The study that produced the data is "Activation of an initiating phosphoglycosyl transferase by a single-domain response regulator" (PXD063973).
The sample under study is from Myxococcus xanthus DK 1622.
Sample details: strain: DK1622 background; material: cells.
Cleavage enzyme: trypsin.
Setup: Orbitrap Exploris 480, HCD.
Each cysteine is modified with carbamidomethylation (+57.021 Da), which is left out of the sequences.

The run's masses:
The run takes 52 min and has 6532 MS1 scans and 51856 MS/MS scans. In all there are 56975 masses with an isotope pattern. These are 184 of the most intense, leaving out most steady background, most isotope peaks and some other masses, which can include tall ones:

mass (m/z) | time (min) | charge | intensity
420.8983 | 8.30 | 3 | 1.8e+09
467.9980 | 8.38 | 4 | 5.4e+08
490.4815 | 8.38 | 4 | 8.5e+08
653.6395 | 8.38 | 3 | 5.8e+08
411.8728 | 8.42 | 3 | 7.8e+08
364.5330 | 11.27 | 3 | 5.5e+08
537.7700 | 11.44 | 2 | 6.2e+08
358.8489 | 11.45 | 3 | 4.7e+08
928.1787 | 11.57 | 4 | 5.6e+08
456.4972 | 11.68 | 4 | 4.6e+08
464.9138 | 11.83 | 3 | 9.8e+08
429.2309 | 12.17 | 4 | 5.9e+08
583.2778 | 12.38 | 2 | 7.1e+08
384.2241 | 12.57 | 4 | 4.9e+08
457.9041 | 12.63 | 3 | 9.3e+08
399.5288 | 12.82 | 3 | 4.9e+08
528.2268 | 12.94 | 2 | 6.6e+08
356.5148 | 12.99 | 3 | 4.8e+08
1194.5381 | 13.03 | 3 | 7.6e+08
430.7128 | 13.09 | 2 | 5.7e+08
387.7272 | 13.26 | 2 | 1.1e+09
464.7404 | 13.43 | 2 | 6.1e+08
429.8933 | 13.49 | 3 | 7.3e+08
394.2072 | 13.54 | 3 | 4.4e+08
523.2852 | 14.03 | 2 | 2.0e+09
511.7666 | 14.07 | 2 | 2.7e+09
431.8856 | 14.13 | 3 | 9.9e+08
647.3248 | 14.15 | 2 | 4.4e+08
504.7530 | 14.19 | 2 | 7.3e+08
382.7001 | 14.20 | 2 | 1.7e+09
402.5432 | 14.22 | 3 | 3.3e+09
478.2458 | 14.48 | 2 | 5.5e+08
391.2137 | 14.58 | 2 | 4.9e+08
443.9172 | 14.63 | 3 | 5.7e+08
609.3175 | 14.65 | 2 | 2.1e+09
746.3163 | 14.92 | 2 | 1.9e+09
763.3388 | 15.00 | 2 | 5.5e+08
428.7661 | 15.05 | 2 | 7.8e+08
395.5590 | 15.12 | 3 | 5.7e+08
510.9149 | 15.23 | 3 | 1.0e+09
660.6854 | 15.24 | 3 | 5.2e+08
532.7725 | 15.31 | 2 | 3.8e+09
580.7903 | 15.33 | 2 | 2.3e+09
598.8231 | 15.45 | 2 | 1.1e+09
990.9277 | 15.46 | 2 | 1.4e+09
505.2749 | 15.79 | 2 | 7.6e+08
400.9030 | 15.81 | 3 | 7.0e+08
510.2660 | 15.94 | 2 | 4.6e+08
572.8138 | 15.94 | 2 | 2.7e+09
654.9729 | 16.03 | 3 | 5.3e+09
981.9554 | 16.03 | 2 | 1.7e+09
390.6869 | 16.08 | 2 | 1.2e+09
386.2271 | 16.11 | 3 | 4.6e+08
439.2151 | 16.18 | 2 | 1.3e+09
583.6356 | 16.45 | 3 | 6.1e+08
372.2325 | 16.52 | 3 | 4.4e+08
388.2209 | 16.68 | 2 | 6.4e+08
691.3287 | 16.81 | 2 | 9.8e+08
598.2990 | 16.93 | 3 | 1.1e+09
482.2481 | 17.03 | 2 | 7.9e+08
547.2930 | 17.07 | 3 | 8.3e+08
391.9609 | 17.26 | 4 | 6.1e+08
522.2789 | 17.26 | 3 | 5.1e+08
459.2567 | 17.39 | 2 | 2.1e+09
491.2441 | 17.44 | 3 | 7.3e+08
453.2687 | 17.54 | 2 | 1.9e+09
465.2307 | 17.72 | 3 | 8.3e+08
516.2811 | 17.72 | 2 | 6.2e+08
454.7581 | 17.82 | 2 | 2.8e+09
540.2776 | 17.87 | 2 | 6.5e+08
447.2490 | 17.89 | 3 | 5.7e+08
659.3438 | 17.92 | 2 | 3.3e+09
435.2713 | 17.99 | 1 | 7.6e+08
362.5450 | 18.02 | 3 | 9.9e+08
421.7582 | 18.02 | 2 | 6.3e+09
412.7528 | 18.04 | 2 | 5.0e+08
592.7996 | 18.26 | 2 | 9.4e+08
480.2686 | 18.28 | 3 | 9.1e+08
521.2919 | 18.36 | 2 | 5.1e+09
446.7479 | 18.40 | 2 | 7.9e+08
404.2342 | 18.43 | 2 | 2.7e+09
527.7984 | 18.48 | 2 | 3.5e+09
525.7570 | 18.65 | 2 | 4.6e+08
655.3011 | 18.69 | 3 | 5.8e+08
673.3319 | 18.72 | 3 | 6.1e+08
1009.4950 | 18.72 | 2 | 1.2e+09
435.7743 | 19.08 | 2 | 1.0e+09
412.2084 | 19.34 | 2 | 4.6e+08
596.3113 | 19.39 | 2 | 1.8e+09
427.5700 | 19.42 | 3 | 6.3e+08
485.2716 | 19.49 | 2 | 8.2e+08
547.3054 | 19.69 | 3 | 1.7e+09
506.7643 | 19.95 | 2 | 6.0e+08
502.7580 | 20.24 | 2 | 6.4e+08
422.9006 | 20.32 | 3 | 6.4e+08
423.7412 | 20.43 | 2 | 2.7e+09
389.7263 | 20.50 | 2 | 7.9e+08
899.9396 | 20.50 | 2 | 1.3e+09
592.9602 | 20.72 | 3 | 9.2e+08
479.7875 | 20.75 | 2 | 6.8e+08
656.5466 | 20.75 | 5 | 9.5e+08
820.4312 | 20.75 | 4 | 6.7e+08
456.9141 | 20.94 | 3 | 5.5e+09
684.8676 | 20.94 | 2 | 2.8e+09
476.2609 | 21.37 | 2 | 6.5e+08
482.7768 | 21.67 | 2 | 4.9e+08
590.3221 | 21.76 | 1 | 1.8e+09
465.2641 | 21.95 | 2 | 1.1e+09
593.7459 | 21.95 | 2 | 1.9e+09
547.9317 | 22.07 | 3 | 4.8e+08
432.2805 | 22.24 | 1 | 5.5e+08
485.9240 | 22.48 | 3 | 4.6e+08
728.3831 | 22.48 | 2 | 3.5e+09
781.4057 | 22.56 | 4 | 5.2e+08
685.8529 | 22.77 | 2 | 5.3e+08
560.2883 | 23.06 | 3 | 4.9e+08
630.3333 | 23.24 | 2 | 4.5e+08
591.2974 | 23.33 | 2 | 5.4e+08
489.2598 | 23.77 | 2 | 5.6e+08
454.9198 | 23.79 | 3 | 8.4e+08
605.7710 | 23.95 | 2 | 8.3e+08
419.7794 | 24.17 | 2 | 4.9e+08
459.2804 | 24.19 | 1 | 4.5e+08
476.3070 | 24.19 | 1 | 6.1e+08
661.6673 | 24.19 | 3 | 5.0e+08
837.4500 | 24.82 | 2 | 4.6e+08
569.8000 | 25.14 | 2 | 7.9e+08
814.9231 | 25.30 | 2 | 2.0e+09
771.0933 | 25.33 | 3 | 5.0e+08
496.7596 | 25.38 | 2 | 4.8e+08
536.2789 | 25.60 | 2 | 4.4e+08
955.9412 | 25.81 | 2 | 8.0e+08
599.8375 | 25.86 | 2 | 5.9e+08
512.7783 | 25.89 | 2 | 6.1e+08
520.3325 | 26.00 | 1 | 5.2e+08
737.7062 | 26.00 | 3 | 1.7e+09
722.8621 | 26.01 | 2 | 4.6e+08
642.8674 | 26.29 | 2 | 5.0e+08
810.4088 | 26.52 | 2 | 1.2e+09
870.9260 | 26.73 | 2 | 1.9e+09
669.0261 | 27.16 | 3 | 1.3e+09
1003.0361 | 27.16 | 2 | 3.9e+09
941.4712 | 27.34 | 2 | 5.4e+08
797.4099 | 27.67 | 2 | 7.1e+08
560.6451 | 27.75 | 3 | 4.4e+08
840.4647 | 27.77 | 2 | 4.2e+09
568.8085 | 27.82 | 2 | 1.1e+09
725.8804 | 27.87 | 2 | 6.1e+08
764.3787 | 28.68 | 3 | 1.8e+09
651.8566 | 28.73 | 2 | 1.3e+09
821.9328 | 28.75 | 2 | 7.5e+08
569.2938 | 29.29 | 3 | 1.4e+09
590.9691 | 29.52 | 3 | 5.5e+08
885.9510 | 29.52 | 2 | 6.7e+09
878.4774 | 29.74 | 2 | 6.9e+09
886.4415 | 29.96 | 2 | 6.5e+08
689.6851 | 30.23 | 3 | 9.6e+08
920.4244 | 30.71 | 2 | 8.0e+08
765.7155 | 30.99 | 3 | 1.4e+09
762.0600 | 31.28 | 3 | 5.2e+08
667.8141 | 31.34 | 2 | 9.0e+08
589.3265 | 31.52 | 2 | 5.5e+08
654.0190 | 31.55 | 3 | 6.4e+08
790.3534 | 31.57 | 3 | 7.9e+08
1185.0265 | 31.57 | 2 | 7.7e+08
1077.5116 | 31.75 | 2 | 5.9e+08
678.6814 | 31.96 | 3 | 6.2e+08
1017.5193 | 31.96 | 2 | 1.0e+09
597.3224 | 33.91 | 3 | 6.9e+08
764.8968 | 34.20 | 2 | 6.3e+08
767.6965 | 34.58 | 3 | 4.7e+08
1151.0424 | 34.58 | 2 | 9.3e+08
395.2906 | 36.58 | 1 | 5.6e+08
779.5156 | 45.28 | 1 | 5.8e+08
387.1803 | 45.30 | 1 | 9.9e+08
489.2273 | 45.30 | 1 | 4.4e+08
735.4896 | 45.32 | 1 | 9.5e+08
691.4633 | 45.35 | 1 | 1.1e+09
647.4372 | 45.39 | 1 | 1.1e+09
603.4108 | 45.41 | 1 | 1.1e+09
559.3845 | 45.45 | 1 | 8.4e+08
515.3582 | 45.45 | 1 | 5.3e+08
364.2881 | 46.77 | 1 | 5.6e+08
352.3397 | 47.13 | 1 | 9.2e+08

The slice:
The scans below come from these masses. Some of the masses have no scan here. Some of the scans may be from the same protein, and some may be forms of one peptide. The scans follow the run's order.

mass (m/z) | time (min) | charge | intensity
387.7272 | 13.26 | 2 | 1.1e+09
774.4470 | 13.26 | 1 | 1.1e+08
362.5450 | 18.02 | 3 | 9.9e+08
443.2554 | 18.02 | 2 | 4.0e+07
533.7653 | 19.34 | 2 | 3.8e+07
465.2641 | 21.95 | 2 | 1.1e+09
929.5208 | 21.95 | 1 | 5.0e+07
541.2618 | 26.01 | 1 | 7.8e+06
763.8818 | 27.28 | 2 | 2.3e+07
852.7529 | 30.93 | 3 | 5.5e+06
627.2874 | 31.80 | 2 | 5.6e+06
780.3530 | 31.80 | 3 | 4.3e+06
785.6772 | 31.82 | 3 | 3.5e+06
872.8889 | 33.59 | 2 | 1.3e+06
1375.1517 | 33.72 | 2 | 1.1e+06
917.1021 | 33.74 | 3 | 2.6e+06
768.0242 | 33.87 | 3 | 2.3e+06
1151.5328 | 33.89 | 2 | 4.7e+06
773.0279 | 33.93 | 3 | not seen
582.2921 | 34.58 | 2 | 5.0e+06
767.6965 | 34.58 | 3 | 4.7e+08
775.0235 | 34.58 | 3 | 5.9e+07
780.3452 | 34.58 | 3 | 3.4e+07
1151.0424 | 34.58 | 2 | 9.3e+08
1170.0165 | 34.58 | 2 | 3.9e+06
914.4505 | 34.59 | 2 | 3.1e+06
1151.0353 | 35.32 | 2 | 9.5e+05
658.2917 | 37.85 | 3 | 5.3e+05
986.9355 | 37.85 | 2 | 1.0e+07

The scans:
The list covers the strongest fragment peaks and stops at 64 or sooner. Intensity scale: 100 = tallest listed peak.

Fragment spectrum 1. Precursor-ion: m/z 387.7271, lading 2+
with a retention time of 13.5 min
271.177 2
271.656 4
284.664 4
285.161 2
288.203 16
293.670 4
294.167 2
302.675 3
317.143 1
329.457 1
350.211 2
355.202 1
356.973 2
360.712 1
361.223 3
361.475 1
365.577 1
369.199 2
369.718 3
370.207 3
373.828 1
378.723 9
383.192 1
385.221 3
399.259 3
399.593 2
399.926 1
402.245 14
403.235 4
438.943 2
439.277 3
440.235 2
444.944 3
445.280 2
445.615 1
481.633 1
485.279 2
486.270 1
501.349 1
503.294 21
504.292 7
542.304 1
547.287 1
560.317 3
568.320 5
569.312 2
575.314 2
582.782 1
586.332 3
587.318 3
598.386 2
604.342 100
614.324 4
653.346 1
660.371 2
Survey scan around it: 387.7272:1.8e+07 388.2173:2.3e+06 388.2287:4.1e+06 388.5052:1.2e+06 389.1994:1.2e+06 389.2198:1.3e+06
Peptide call: GITTNIR [95%]
Fragment matches: {"288.203": "y2", "402.245": "y3", "503.294": "y4", "604.342": "y5", "302.675": "y5^2", "271.177": "y2-NH3", "385.221": "y3-NH3", "485.279": "y4-H2O", "486.270": "y4-NH3", "586.332": "y5-H2O", "587.318": "y5-NH3", "293.670": "y5-H2O^2", "350.211": "y6-H2O^2", "378.723": "prec-H2O^2", "317.143": "internal-TTN"}

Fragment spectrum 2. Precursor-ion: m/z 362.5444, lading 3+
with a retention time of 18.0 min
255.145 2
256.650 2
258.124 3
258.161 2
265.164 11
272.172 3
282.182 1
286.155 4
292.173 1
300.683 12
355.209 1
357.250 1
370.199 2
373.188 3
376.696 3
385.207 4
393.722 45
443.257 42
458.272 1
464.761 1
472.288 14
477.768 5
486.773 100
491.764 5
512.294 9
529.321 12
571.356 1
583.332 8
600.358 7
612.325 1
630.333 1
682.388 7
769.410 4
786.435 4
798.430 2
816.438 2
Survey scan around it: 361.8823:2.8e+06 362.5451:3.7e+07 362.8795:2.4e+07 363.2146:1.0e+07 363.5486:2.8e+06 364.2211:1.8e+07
Peptide call: LSVWAPTRR [99%]
Fragment matches: {"529.321": "y4", "265.164": "y4^2", "600.358": "y5", "300.683": "y5^2", "786.435": "y6", "393.722": "y6^2", "443.257": "y7^2", "486.773": "y8^2", "512.294": "y4-NH3", "256.650": "y4-NH3^2", "583.332": "y5-NH3", "292.173": "y5-NH3^2", "769.410": "y6-NH3", "385.207": "y6-NH3^2", "477.768": "y8-H2O^2", "282.182": "b3-H2O", "258.124": "internal-WA", "258.161": "internal-VW-CO", "286.155": "internal-VW", "355.209": "internal-PTR", "373.188": "internal-SVW"}

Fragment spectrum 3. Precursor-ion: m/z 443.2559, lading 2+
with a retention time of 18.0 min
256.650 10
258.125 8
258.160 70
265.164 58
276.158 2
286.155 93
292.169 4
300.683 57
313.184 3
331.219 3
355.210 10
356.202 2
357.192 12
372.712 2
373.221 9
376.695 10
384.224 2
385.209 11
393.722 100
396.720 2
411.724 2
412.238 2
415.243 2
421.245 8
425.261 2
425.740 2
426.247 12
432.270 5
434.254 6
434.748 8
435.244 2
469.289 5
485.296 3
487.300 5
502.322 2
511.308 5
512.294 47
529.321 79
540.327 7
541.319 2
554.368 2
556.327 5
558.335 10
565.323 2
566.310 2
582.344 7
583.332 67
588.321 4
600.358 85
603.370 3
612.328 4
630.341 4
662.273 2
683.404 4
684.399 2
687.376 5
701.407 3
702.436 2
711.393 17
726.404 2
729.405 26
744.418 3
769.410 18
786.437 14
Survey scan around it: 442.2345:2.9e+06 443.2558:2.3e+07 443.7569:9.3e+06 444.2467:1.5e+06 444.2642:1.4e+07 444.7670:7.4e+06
Against scan 2, the neutral mass is about 200.11 Da lighter. The two peak together, so the shorter may have broken off the longer in the ion source. Shared peaks include that scan's y4, y4^2, y5, y5^2, y6 and y6^2.
Peptide call: VWAPTRR [99%]
Fragment matches: {"331.219": "y2", "432.270": "y3", "529.321": "y4", "265.164": "y4^2", "600.358": "y5", "300.683": "y5^2", "786.437": "y6", "393.722": "y6^2", "286.155": "b2", "357.192": "b3", "711.393": "b6", "356.202": "b6^2", "415.243": "y3-NH3", "511.308": "y4-H2O", "512.294": "y4-NH3", "256.650": "y4-NH3^2", "582.344": "y5-H2O", "583.332": "y5-NH3", "292.169": "y5-NH3^2", "769.410": "y6-NH3", "385.209": "y6-NH3^2", "258.160": "a2", "683.404": "a6", "434.254": "prec-H2O^2", "434.748": "prec-NH3^2", "258.125": "internal-WA", "355.210": "internal-PTR", "426.247": "internal-APTR"}

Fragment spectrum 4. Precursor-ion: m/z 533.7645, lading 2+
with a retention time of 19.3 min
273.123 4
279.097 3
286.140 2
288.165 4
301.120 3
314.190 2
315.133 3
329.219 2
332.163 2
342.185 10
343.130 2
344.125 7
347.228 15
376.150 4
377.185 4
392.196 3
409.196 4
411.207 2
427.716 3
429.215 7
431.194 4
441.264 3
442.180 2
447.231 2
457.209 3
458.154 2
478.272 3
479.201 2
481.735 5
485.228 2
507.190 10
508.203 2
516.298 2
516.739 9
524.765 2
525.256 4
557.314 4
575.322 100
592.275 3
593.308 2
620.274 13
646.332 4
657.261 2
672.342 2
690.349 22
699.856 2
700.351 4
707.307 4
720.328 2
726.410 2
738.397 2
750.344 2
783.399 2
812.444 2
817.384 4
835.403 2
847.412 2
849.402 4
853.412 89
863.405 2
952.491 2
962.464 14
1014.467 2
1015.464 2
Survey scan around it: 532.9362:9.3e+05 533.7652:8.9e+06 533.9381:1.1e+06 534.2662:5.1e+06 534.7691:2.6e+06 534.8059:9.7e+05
Peptide call: NVYDPMISK [99%]
Fragment matches: {"347.228": "y3", "478.272": "y4", "575.322": "y5", "288.165": "y5^2", "690.349": "y6", "853.412": "y7", "377.185": "b3", "329.219": "y3-H2O", "557.314": "y5-H2O", "672.342": "y6-H2O", "835.403": "y7-H2O", "524.765": "prec-H2O^2", "525.256": "prec-NH3^2", "279.097": "internal-YD", "332.163": "internal-MIS", "342.185": "internal-PMI", "344.125": "internal-DPM", "376.150": "internal-YDP", "429.215": "internal-PMIS", "457.209": "internal-DPMI", "507.190": "internal-YDPM"}

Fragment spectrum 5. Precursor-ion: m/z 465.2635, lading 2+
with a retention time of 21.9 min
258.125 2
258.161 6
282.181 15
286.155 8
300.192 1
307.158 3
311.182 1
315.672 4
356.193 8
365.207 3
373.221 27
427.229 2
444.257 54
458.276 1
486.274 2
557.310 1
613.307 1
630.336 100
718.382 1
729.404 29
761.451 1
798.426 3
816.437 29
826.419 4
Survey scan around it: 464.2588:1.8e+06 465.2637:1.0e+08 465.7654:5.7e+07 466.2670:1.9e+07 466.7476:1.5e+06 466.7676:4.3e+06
Against scan 2, this peptide measures about 156.10 Da lighter. Shifted by that mass, divided by the ion's charge: scan 2's y4 to 373.221 (y3 here), y5 to 444.257 (y4 here), y6 to 630.336 (y5 here), y6^2 to 315.672 (y5^2 here), y7^2 to 365.207 (y6^2 here).
Peptide call: LSVWAPTR [99%]
Fragment matches: {"373.221": "y3", "444.257": "y4", "630.336": "y5", "315.672": "y5^2", "729.404": "y6", "365.207": "y6^2", "816.437": "y7", "300.192": "b3", "486.274": "b4", "557.310": "b5", "356.193": "y3-NH3", "427.229": "y4-NH3", "613.307": "y5-NH3", "307.158": "y5-NH3^2", "798.426": "y7-H2O", "282.181": "b3-H2O", "458.276": "a4", "258.125": "internal-WA", "258.161": "internal-VW-CO", "286.155": "internal-VW"}

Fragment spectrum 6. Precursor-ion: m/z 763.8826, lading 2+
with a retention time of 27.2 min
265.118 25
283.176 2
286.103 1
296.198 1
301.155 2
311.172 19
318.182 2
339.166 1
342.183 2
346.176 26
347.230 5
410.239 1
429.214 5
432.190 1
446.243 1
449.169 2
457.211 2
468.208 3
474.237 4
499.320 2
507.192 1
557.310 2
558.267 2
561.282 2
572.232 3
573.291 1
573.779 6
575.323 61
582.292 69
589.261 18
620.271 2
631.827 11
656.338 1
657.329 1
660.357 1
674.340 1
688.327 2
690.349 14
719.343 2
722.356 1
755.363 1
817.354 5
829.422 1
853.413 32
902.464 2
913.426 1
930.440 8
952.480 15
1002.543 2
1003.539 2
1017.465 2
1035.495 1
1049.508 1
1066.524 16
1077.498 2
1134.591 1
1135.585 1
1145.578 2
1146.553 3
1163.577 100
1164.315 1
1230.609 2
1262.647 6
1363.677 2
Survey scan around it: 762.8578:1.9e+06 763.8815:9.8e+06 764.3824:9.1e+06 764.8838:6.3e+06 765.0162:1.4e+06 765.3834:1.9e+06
Against scan 4, this peptide measures about 460.24 Da heavier. Recurring here: that scan's y3, y5, y6 and y7.
Peptide call: YTVPNVYDPMISK [99%]
Fragment matches: {"347.230": "y3", "575.323": "y5", "690.349": "y6", "853.413": "y7", "952.480": "y8", "1066.524": "y9", "1163.577": "y10", "582.292": "y10^2", "1262.647": "y11", "631.827": "y11^2", "265.118": "b2", "557.310": "y5-H2O", "1146.553": "y10-NH3", "573.291": "y10-H2O^2", "573.779": "y10-NH3^2", "346.176": "b3-H2O", "656.338": "b6-H2O", "657.329": "b6-NH3", "755.363": "prec-NH3^2", "311.172": "internal-VPN", "342.183": "internal-PMI", "410.239": "internal-VPNV", "429.214": "internal-PMIS", "457.211": "internal-DPMI", "474.237": "internal-PNVY", "507.192": "internal-YDPM", "589.261": "internal-PNVYD"}

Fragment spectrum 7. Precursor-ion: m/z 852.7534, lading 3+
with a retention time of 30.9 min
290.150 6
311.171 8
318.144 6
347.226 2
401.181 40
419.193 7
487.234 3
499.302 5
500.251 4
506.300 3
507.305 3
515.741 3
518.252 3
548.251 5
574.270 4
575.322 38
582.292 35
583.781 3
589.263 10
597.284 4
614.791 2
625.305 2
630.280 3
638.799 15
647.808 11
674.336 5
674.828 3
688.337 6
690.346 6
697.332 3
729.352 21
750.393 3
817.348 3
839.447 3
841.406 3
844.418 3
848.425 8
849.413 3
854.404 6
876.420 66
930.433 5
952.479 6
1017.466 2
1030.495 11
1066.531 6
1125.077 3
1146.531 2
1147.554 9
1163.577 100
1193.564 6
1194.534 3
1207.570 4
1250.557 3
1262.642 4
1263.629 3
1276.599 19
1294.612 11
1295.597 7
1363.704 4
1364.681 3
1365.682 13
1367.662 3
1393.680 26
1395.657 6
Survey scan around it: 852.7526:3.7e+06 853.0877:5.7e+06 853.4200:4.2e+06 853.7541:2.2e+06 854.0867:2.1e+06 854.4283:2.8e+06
Compared with scan 6, this peptide measures about 1029.49 Da heavier. The peaks in common include that scan's y3, y5, y6, y8, y9, y10, y10^2 and y11. Moved by the same mass: scan 6's b2 to 1294.612 (b12 here).
Peptide call: VRDDSGVFPGYTVPNVYDPMISK [99%]
Fragment matches: {"347.226": "y3", "575.322": "y5", "690.346": "y6", "952.479": "y8", "1066.531": "y9", "1163.577": "y10", "582.292": "y10^2", "1262.642": "y11", "1363.704": "y12", "630.280": "b6", "729.352": "b7", "876.420": "b8", "487.234": "b9^2", "1030.495": "b10", "515.741": "b10^2", "1193.564": "b11", "597.284": "b11^2", "1294.612": "b12", "647.808": "b12^2", "1393.680": "b13", "697.332": "b13^2", "1146.531": "y10-NH3", "1276.599": "b12-H2O", "638.799": "b12-H2O^2", "688.337": "b13-H2O^2", "848.425": "a8", "1365.682": "a13", "311.171": "internal-VPN", "318.144": "internal-PGY", "419.193": "internal-PGYT", "589.263": "internal-PNVYD"}

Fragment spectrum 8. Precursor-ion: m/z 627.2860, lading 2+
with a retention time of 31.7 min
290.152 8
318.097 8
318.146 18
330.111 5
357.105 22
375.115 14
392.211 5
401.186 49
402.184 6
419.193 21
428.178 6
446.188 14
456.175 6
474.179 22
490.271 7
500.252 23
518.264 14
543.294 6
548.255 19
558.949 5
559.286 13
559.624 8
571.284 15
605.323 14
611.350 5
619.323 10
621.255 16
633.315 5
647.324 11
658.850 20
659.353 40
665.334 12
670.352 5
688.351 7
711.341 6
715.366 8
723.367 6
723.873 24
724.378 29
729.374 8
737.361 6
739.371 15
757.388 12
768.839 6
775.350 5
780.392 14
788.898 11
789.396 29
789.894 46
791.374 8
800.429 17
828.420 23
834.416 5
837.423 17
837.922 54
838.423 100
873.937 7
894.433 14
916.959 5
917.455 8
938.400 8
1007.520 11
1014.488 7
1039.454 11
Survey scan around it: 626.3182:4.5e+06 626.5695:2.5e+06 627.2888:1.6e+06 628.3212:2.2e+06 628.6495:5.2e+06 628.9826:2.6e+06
Peptide call: DDSGVFPGYTVP [80%]
Fragment matches: {"633.315": "y6", "780.392": "y7", "318.097": "b3", "375.115": "b4", "474.179": "b5", "621.255": "b6", "938.400": "b9", "1039.454": "b10", "518.264": "y5-H2O", "357.105": "b4-H2O", "456.175": "b5-H2O", "446.188": "a5"}

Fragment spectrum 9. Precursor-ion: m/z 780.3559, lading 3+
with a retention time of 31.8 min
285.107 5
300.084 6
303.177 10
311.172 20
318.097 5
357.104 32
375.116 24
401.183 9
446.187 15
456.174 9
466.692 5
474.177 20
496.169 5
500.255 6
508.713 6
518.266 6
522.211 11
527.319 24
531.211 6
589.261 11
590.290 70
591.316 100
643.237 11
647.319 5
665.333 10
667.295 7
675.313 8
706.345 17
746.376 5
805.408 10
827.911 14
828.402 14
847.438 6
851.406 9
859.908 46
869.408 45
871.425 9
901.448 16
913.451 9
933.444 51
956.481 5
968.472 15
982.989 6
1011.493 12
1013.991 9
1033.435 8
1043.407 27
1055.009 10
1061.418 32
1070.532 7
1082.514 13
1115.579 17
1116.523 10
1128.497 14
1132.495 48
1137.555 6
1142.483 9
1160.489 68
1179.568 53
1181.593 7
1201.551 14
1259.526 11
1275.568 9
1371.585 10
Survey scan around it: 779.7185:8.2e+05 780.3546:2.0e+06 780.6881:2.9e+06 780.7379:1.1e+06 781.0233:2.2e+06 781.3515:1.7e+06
Peptide call: no confident match

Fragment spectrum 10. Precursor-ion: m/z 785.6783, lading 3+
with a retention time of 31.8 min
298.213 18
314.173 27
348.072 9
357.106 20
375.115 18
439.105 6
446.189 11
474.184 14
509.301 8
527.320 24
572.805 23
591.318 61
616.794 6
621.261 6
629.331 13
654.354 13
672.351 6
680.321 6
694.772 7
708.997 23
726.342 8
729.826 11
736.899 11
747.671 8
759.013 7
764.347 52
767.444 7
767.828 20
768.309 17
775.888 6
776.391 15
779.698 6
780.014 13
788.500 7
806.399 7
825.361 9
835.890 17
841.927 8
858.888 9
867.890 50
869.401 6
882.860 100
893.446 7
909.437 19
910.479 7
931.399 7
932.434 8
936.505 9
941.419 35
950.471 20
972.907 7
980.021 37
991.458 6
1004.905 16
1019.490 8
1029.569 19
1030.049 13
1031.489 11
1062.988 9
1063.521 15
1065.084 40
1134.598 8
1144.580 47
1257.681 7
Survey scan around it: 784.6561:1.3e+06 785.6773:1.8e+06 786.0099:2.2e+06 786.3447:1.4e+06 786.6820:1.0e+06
Peptide call: DDSGVFPGYTVPNVYDPM[Oxidation]ISK and a potassium ion in place of a proton (+37.956 Da), position not fixed by the fragments [40%]
Fragment matches: {"591.318": "y5", "867.890": "y15^2", "941.419": "y16^2", "1019.490": "y18^2", "1062.988": "y19^2", "708.997": "y19^3", "375.115": "b4", "474.184": "b5", "621.261": "b6", "527.320": "y5-CH4SO", "835.890": "y15-CH4SO^2", "858.888": "y15-H2O^2", "932.434": "y16-H2O^2", "357.106": "b4-H2O", "446.189": "a5", "764.347": "prec-CH4SO^3", "780.014": "prec-NH3^3"}

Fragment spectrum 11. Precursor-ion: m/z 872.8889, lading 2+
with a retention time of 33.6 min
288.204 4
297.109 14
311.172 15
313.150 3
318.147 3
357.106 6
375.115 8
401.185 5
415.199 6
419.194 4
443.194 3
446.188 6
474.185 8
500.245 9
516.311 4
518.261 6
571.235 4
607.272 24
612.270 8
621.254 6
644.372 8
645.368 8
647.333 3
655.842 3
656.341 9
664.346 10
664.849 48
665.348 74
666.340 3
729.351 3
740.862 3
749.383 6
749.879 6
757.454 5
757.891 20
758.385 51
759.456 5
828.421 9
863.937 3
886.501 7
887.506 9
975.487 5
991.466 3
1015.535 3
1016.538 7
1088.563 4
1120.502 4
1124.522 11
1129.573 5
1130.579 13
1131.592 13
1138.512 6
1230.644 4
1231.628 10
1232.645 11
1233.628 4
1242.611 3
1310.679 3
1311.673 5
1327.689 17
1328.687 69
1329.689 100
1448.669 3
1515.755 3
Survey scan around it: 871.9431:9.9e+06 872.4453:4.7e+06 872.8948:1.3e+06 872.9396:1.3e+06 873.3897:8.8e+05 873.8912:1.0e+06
Peptide call: DDSGVFPGYTVPNVYD [55%]
Fragment matches: {"297.109": "y2", "607.272": "y5", "1124.522": "y10", "375.115": "b4", "474.185": "b5", "621.254": "b6", "1138.512": "b11", "1448.669": "b14", "357.106": "b4-H2O", "1120.502": "b11-H2O", "446.188": "a5"}

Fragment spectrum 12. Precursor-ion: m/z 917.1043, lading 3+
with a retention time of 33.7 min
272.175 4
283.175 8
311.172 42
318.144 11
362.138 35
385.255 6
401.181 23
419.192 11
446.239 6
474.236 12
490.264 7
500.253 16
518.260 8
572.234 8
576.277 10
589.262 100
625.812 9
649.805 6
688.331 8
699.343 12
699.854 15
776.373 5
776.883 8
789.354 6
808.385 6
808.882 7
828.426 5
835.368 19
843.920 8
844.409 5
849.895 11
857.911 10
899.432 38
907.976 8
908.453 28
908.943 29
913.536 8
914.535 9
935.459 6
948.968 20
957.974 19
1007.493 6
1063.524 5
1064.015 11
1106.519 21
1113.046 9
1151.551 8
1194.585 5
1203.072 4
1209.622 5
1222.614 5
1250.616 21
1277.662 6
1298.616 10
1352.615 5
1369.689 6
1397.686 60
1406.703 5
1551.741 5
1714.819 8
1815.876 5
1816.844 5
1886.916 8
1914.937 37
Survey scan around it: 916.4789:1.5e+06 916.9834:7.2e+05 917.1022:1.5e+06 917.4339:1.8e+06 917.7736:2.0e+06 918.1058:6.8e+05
Peptide call: VPGGPNVRDDSGVFPGYTVPNVYDPM [90%]
Fragment matches: {"362.138": "y3", "835.368": "y7", "1352.615": "y12", "311.172": "b4", "1007.493": "b10", "1151.551": "b12", "576.277": "b12^2", "1250.616": "b13", "625.812": "b13^2", "1397.686": "b14", "699.343": "b14^2", "1551.741": "b16", "776.373": "b16^2", "1714.819": "b17", "857.911": "b17^2", "1815.876": "b18", "1914.937": "b19", "957.974": "b19^2", "1063.524": "b21^2", "1113.046": "b22^2", "1194.585": "b23^2", "899.432": "b18-H2O^2", "948.968": "b19-H2O^2", "283.175": "a4", "1222.614": "a13", "1369.689": "a14", "318.144": "internal-PGY", "419.192": "internal-PGYT", "474.236": "internal-PNVY", "518.260": "internal-PGYTV", "589.262": "internal-PNVYD"}

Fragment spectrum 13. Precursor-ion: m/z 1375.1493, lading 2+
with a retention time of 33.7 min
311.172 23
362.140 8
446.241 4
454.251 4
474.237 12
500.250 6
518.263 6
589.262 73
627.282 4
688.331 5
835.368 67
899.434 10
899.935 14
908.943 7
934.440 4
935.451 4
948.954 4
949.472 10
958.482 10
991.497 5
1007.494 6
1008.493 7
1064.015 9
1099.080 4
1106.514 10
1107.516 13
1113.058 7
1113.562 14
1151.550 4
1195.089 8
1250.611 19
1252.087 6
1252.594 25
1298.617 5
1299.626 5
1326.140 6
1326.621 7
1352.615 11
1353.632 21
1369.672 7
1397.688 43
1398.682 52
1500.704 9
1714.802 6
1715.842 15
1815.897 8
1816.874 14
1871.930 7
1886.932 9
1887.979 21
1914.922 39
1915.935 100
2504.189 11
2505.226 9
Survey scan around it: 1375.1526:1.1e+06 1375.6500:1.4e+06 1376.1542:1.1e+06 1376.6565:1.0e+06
The same neutral mass as scan 12, in a different charge state and at about the same time. Recurring here: that scan's b14, b17, b18, b19, b22^2, y3, y7 and y12.
Peptide call: VPGGPNVRDDSGVFPGYTVPNVYDPM [90%]
Fragment matches: {"362.140": "y3", "835.368": "y7", "934.440": "y8", "1352.615": "y12", "311.172": "b4", "1007.494": "b10", "1151.550": "b12", "1250.611": "b13", "1397.688": "b14", "1714.802": "b17", "1815.897": "b18", "1914.922": "b19", "1113.058": "b22^2", "1252.087": "b24^2", "899.434": "b18-H2O^2", "899.935": "b18-NH3^2", "948.954": "b19-H2O^2", "949.472": "b19-NH3^2", "474.237": "internal-PNVY", "518.263": "internal-PGYTV", "589.262": "internal-PNVYD", "935.451": "y8 M+1", "1008.493": "b10 M+1", "1113.562": "b22^2 M+1", "1398.682": "b14 M+1"}

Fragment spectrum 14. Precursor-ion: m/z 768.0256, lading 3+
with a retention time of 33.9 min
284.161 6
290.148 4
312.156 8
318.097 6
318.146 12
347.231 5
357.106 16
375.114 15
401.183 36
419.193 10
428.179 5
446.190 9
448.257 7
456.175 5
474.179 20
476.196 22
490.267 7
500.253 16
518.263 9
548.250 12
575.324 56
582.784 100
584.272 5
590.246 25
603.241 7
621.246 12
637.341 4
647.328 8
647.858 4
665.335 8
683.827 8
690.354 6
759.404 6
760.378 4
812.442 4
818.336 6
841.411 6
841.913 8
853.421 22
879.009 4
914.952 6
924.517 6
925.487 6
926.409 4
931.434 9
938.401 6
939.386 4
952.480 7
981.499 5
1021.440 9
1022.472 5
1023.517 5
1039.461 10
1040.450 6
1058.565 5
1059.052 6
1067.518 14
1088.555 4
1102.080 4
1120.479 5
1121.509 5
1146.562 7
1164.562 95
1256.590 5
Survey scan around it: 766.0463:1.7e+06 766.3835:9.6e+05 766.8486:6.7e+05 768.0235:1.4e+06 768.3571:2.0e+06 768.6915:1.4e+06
Against scan 7, the neutral mass is about 254.18 Da lighter. The peaks in common include that scan's y3, y5, y6 and y8.
Peptide call: DDSGVFPGYTVPN[Deamidated]VYDPMISK [99%]
Fragment matches: {"347.231": "y3", "575.324": "y5", "690.354": "y6", "853.421": "y7", "952.480": "y8", "1067.518": "y9", "1164.562": "y10", "582.784": "y10^2", "841.411": "y15^2", "914.952": "y16^2", "318.097": "b3", "375.114": "b4", "474.179": "b5", "621.246": "b6", "938.401": "b9", "1146.562": "y10-H2O", "357.106": "b4-H2O", "456.175": "b5-H2O", "603.241": "b6-H2O", "1021.440": "b10-H2O", "1120.479": "b11-H2O", "446.190": "a5", "312.156": "internal-VPN[Deamidated]", "318.146": "internal-PGY", "419.193": "internal-PGYT", "518.263": "internal-PGYTV", "590.246": "internal-PN[Deamidated]VYD", "841.913": "y15^2 M+1"}

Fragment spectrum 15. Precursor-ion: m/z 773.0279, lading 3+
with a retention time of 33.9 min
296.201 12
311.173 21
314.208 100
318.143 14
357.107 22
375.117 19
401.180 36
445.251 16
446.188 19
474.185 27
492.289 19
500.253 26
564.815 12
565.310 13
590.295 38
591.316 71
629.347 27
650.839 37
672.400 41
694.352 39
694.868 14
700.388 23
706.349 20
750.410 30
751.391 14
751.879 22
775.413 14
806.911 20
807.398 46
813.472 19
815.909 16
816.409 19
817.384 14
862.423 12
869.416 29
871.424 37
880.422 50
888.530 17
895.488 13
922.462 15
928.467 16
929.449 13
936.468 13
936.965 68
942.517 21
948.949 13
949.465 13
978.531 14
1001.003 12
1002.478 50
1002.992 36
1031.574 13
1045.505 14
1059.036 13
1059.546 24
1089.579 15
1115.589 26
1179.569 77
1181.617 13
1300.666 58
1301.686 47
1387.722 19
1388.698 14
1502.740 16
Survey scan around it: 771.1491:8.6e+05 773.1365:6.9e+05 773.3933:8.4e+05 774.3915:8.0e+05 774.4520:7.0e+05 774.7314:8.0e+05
Relative to scan 14, this peptide measures about 15.01 Da heavier. Shared peaks include that scan's b4 and b5. Moved by the same mass, divided by the ion's charge: scan 14's y10 to 1179.569, y10^2 to 590.295, y16^2 to 922.462.
Peptide call: DDSGVFPGYTVPNVYDPM[Oxidation]ISK [90%]
Fragment matches: {"591.316": "y5", "706.349": "y6", "869.416": "y7", "1179.569": "y10", "590.295": "y10^2", "922.462": "y16^2", "375.117": "b4", "474.185": "b5", "357.107": "b4-H2O", "446.188": "a5"}
Likely also present: SLLMLEQDSPNFELAHTMLK (3+), giving b3 314.208, b4 445.251, y4 492.289, y5 629.347, y6 700.388, y7 813.472, y8 942.517, y9 1089.579, y13 1502.740

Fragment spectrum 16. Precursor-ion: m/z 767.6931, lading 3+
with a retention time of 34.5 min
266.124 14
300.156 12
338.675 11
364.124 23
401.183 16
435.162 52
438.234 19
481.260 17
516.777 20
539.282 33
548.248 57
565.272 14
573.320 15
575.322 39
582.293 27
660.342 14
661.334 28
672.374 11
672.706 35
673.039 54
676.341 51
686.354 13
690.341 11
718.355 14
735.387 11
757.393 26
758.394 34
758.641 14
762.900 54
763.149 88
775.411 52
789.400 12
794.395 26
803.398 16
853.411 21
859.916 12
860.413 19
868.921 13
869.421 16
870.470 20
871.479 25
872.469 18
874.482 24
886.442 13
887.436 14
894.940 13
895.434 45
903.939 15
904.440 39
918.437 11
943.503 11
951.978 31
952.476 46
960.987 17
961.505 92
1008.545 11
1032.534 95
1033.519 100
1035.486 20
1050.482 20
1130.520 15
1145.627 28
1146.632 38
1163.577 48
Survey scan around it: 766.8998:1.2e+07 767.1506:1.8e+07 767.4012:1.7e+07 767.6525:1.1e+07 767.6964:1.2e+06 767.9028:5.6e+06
Compared with scan 14, the neutral mass is about 1.00 Da lighter. The peaks in common include that scan's y5, y6, y7 and y8. Shifted by that mass, divided by the ion's charge: scan 14's y10 to 1163.577, y10^2 to 582.293.
Peptide call: DDSGVFPGYTVPNVYDPMISK [90%]
Fragment matches: {"575.322": "y5", "690.341": "y6", "853.411": "y7", "952.476": "y8", "1163.577": "y10", "582.293": "y10^2"}
Likely also present: QHDALLGAEDPKLSEMALLASVVHTYQK (4+), giving b2 266.124, y3 438.234, y4 539.282, b5 565.272, y5 676.341, y6 775.411, y7 874.482, y8 961.505, b10 1050.482, y10 1145.627

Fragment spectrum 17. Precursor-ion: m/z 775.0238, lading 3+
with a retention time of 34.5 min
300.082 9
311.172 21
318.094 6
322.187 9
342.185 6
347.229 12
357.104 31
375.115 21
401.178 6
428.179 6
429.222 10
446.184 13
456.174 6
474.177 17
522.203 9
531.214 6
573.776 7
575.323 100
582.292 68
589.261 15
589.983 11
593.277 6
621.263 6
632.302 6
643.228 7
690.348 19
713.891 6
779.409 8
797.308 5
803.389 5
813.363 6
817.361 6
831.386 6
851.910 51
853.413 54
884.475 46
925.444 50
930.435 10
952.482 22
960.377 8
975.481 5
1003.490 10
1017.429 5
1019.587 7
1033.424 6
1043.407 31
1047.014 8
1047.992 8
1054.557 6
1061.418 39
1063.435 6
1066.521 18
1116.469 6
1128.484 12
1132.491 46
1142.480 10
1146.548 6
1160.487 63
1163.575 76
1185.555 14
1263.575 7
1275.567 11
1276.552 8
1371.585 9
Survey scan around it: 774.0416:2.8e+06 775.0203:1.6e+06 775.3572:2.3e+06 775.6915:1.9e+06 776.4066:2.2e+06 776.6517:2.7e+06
Peptide call: unknown

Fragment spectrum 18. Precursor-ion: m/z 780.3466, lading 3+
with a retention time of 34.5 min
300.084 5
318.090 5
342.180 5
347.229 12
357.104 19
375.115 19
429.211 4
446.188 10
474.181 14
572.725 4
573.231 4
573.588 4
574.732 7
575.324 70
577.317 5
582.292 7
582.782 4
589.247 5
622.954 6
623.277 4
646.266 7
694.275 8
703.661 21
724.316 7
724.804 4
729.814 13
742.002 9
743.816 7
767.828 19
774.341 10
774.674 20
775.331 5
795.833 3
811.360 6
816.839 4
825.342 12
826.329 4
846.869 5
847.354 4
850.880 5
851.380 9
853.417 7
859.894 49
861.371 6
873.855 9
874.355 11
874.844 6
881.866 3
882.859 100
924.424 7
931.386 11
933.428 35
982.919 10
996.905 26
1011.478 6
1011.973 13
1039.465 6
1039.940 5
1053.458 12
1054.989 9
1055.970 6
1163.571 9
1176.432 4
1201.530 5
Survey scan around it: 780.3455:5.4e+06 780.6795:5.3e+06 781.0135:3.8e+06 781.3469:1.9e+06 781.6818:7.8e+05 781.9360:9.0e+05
Peptide call: unidentified

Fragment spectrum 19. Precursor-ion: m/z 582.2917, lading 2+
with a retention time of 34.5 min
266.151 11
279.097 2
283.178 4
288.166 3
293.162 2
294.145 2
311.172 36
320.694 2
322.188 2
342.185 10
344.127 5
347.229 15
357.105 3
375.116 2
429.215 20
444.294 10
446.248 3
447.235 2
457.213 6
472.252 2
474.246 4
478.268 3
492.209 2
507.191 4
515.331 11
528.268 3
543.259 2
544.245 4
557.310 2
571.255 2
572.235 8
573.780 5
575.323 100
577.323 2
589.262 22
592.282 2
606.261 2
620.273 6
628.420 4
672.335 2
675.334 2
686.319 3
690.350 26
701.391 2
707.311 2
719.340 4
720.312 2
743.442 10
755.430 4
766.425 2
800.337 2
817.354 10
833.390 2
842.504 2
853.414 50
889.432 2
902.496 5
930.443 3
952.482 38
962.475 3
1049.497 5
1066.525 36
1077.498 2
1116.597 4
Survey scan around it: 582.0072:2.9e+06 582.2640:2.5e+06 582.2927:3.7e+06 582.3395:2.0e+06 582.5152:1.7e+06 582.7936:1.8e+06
Against scan 4, the neutral mass is about 97.05 Da heavier. Recurring here: scan 4's y3, y4, y5, y5^2, y6 and y7.
Peptide call: PNVYDPMISK [99%]
Fragment matches: {"347.229": "y3", "478.268": "y4", "575.323": "y5", "288.166": "y5^2", "690.350": "y6", "853.414": "y7", "952.482": "y8", "1066.525": "y9", "311.172": "b3", "589.262": "b5", "686.319": "b6", "817.354": "b7", "930.443": "b8", "557.310": "y5-H2O", "672.335": "y6-H2O", "1049.497": "y9-NH3", "293.162": "b3-H2O", "294.145": "b3-NH3", "457.213": "b4-NH3", "571.255": "b5-H2O", "572.235": "b5-NH3", "800.337": "b7-NH3", "283.178": "a3", "573.780": "prec-NH3^2", "279.097": "internal-YD", "342.185": "internal-PMI", "344.127": "internal-DPM", "429.215": "internal-PMIS", "492.209": "internal-NVYD", "507.191": "internal-YDPM"}

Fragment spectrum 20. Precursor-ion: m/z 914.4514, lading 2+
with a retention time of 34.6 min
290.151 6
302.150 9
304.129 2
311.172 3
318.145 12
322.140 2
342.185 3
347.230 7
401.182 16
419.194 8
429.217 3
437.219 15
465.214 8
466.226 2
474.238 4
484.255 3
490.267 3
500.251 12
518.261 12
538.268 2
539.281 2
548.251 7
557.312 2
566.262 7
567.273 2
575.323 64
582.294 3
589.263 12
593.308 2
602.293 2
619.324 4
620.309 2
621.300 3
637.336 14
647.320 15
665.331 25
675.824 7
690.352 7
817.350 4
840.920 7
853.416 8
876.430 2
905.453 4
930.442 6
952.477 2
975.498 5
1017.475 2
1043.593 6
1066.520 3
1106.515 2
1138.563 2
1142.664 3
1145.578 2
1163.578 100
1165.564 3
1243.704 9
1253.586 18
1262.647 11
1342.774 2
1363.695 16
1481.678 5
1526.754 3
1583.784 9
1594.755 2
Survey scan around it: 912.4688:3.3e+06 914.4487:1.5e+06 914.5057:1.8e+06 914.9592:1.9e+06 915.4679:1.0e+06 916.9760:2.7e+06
Against scan 6, this peptide measures about 301.14 Da heavier. Recurring here: scan 6's y5, y6, y7, y8, y9, y10, y10^2 and y11. Shifted by that mass: scan 6's b2 to 566.262 (b5 here).
Peptide call: FPGYTVPNVYDPMISK [99%]
Fragment matches: {"347.230": "y3", "575.323": "y5", "690.352": "y6", "853.416": "y7", "952.477": "y8", "1066.520": "y9", "1163.578": "y10", "582.294": "y10^2", "1262.647": "y11", "1363.695": "y12", "1526.754": "y13", "1583.784": "y14", "840.920": "y15^2", "302.150": "b3", "465.214": "b4", "566.262": "b5", "665.331": "b6", "876.430": "b8", "975.498": "b9", "1138.563": "b10", "1253.586": "b11", "1481.678": "b13", "1594.755": "b14", "557.312": "y5-H2O", "1145.578": "y10-H2O", "548.251": "b5-H2O", "647.320": "b6-H2O", "437.219": "a4", "538.268": "a5", "637.336": "a6", "905.453": "prec-H2O^2", "304.129": "internal-GYT-H2O", "311.172": "internal-VPN", "318.145": "internal-PGY", "322.140": "internal-GYT", "342.185": "internal-PMI", "419.194": "internal-PGYT", "429.217": "internal-PMIS", "474.238": "internal-PNVY", "518.261": "internal-PGYTV", "589.263": "internal-PNVYD"}

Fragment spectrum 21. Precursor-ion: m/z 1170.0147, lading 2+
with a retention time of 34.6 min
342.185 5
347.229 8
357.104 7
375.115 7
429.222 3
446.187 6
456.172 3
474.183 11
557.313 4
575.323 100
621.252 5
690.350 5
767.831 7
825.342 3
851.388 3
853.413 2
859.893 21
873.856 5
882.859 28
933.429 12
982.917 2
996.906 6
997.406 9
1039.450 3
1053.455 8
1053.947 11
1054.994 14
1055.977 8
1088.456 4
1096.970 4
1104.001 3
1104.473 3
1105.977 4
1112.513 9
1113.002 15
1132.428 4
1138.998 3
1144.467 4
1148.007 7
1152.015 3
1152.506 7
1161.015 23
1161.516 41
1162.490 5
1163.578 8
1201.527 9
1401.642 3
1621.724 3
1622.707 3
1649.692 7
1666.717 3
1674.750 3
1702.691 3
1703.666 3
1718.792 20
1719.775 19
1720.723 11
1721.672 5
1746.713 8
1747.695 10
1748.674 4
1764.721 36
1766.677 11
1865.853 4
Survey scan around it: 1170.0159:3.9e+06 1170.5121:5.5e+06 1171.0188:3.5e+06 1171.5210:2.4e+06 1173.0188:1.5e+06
Peptide call: unidentified

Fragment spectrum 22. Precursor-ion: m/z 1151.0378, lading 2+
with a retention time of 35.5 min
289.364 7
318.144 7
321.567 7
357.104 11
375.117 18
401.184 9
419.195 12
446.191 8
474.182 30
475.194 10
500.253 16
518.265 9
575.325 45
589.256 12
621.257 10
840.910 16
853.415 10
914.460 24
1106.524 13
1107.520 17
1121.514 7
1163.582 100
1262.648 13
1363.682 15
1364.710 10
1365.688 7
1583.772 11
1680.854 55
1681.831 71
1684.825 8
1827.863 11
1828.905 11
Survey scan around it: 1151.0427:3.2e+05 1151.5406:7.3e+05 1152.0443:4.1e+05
The same neutral mass as scan 16, at another charge. The peaks in common include that scan's y5, y7 and y10.
Peptide call: DDSGVFPGYTVPNVYDPMISK [90%]
Fragment matches: {"575.325": "y5", "853.415": "y7", "1163.582": "y10", "1262.648": "y11", "1363.682": "y12", "1583.772": "y14", "1680.854": "y15", "840.910": "y15^2", "1827.863": "y16", "914.460": "y16^2", "375.117": "b4", "474.182": "b5", "621.257": "b6", "357.104": "b4-H2O", "446.191": "a5", "318.144": "internal-PGY", "419.195": "internal-PGYT", "518.265": "internal-PGYTV"}

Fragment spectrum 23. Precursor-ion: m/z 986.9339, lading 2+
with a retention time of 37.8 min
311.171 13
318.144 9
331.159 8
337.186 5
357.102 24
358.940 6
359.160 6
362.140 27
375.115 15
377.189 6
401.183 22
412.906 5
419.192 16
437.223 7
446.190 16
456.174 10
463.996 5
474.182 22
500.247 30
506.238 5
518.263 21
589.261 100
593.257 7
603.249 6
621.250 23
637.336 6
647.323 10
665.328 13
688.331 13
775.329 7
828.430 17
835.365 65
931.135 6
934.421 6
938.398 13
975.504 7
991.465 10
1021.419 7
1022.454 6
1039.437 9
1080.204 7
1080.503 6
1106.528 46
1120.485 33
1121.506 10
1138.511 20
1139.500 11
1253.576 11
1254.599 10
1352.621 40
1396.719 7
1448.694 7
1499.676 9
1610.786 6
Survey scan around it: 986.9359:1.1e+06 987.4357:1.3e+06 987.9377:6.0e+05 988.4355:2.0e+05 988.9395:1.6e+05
Relative to scan 22, the neutral mass is about 328.21 Da lighter. The peaks in common include that scan's b4, b5 and b6. Shifted by that mass: that scan's y10 to 835.365 (y7 here), y11 to 934.421 (y8 here), y15 to 1352.621 (y12 here), y16 to 1499.676 (y13 here).
Peptide call: DDSGVFPGYTVPNVYDPM [99%]
Fragment matches: {"362.140": "y3", "835.365": "y7", "934.421": "y8", "1352.621": "y12", "1499.676": "y13", "375.115": "b4", "474.182": "b5", "621.250": "b6", "775.329": "b8", "938.398": "b9", "1039.437": "b10", "1138.511": "b11", "1448.694": "b14", "357.102": "b4-H2O", "456.174": "b5-H2O", "603.249": "b6-H2O", "1021.419": "b10-H2O", "1120.485": "b11-H2O", "446.190": "a5", "593.257": "a6", "311.171": "internal-VPN", "318.144": "internal-PGY", "419.192": "internal-PGYT", "518.263": "internal-PGYTV", "589.261": "internal-PNVYD"}

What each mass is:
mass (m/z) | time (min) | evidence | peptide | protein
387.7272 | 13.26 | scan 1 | GITTNIR | pccA
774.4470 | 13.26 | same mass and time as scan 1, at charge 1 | GITTNIR | pccA
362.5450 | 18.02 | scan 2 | LSVWAPTRR | pccA
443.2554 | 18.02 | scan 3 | VWAPTRR | pccA
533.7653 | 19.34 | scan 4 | NVYDPMISK | pccA
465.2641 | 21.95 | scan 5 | LSVWAPTR | pccA
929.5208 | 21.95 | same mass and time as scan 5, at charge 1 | LSVWAPTR | pccA
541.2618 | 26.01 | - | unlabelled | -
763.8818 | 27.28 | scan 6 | YTVPNVYDPMISK | pccA
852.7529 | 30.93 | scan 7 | VRDDSGVFPGYTVPNVYDPMISK | pccA
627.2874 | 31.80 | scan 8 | DDSGVFPGYTVP (uncertain) | pccA, if the peptide is right
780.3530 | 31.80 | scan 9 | unlabelled | -
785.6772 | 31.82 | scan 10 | DDSGVFPGYTVPNVYDPM[Oxidation]ISK and a potassium ion in place of a proton (+37.956 Da), position not fixed by the fragments (only a guess) | pccA, if the peptide is right
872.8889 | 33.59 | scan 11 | DDSGVFPGYTVPNVYD (uncertain) | pccA, if the peptide is right
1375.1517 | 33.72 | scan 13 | VPGGPNVRDDSGVFPGYTVPNVYDPM | pccA
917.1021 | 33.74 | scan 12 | VPGGPNVRDDSGVFPGYTVPNVYDPM | pccA
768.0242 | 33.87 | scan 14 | DDSGVFPGYTVPN[Deamidated]VYDPMISK | pccA
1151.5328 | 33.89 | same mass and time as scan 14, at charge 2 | DDSGVFPGYTVPN[Deamidated]VYDPMISK | pccA
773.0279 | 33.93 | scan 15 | DDSGVFPGYTVPNVYDPM[Oxidation]ISK | pccA
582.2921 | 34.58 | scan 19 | PNVYDPMISK | pccA
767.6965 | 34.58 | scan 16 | DDSGVFPGYTVPNVYDPMISK | pccA
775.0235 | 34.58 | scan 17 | unlabelled | -
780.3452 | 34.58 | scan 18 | unlabelled | -
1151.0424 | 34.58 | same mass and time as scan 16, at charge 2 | DDSGVFPGYTVPNVYDPMISK | pccA
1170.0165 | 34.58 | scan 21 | unlabelled | -
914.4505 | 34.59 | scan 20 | FPGYTVPNVYDPMISK | pccA
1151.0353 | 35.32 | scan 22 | DDSGVFPGYTVPNVYDPMISK | pccA
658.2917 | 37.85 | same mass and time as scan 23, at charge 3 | DDSGVFPGYTVPNVYDPM | pccA
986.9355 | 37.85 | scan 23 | DDSGVFPGYTVPNVYDPM | pccA

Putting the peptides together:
- Scans 1, 2, 3, 4, 5, 6, 7, 12, 13, 14, 15, 16, 19, 20, 22 and 23: 12 peptides of Propionyl-CoA carboxylase, alpha subunit (pccA, Q1DDA2). These scans cover residues 361-398 and 415-421 of its 505 residues. Scans 8, 10 and 11 may belong here too.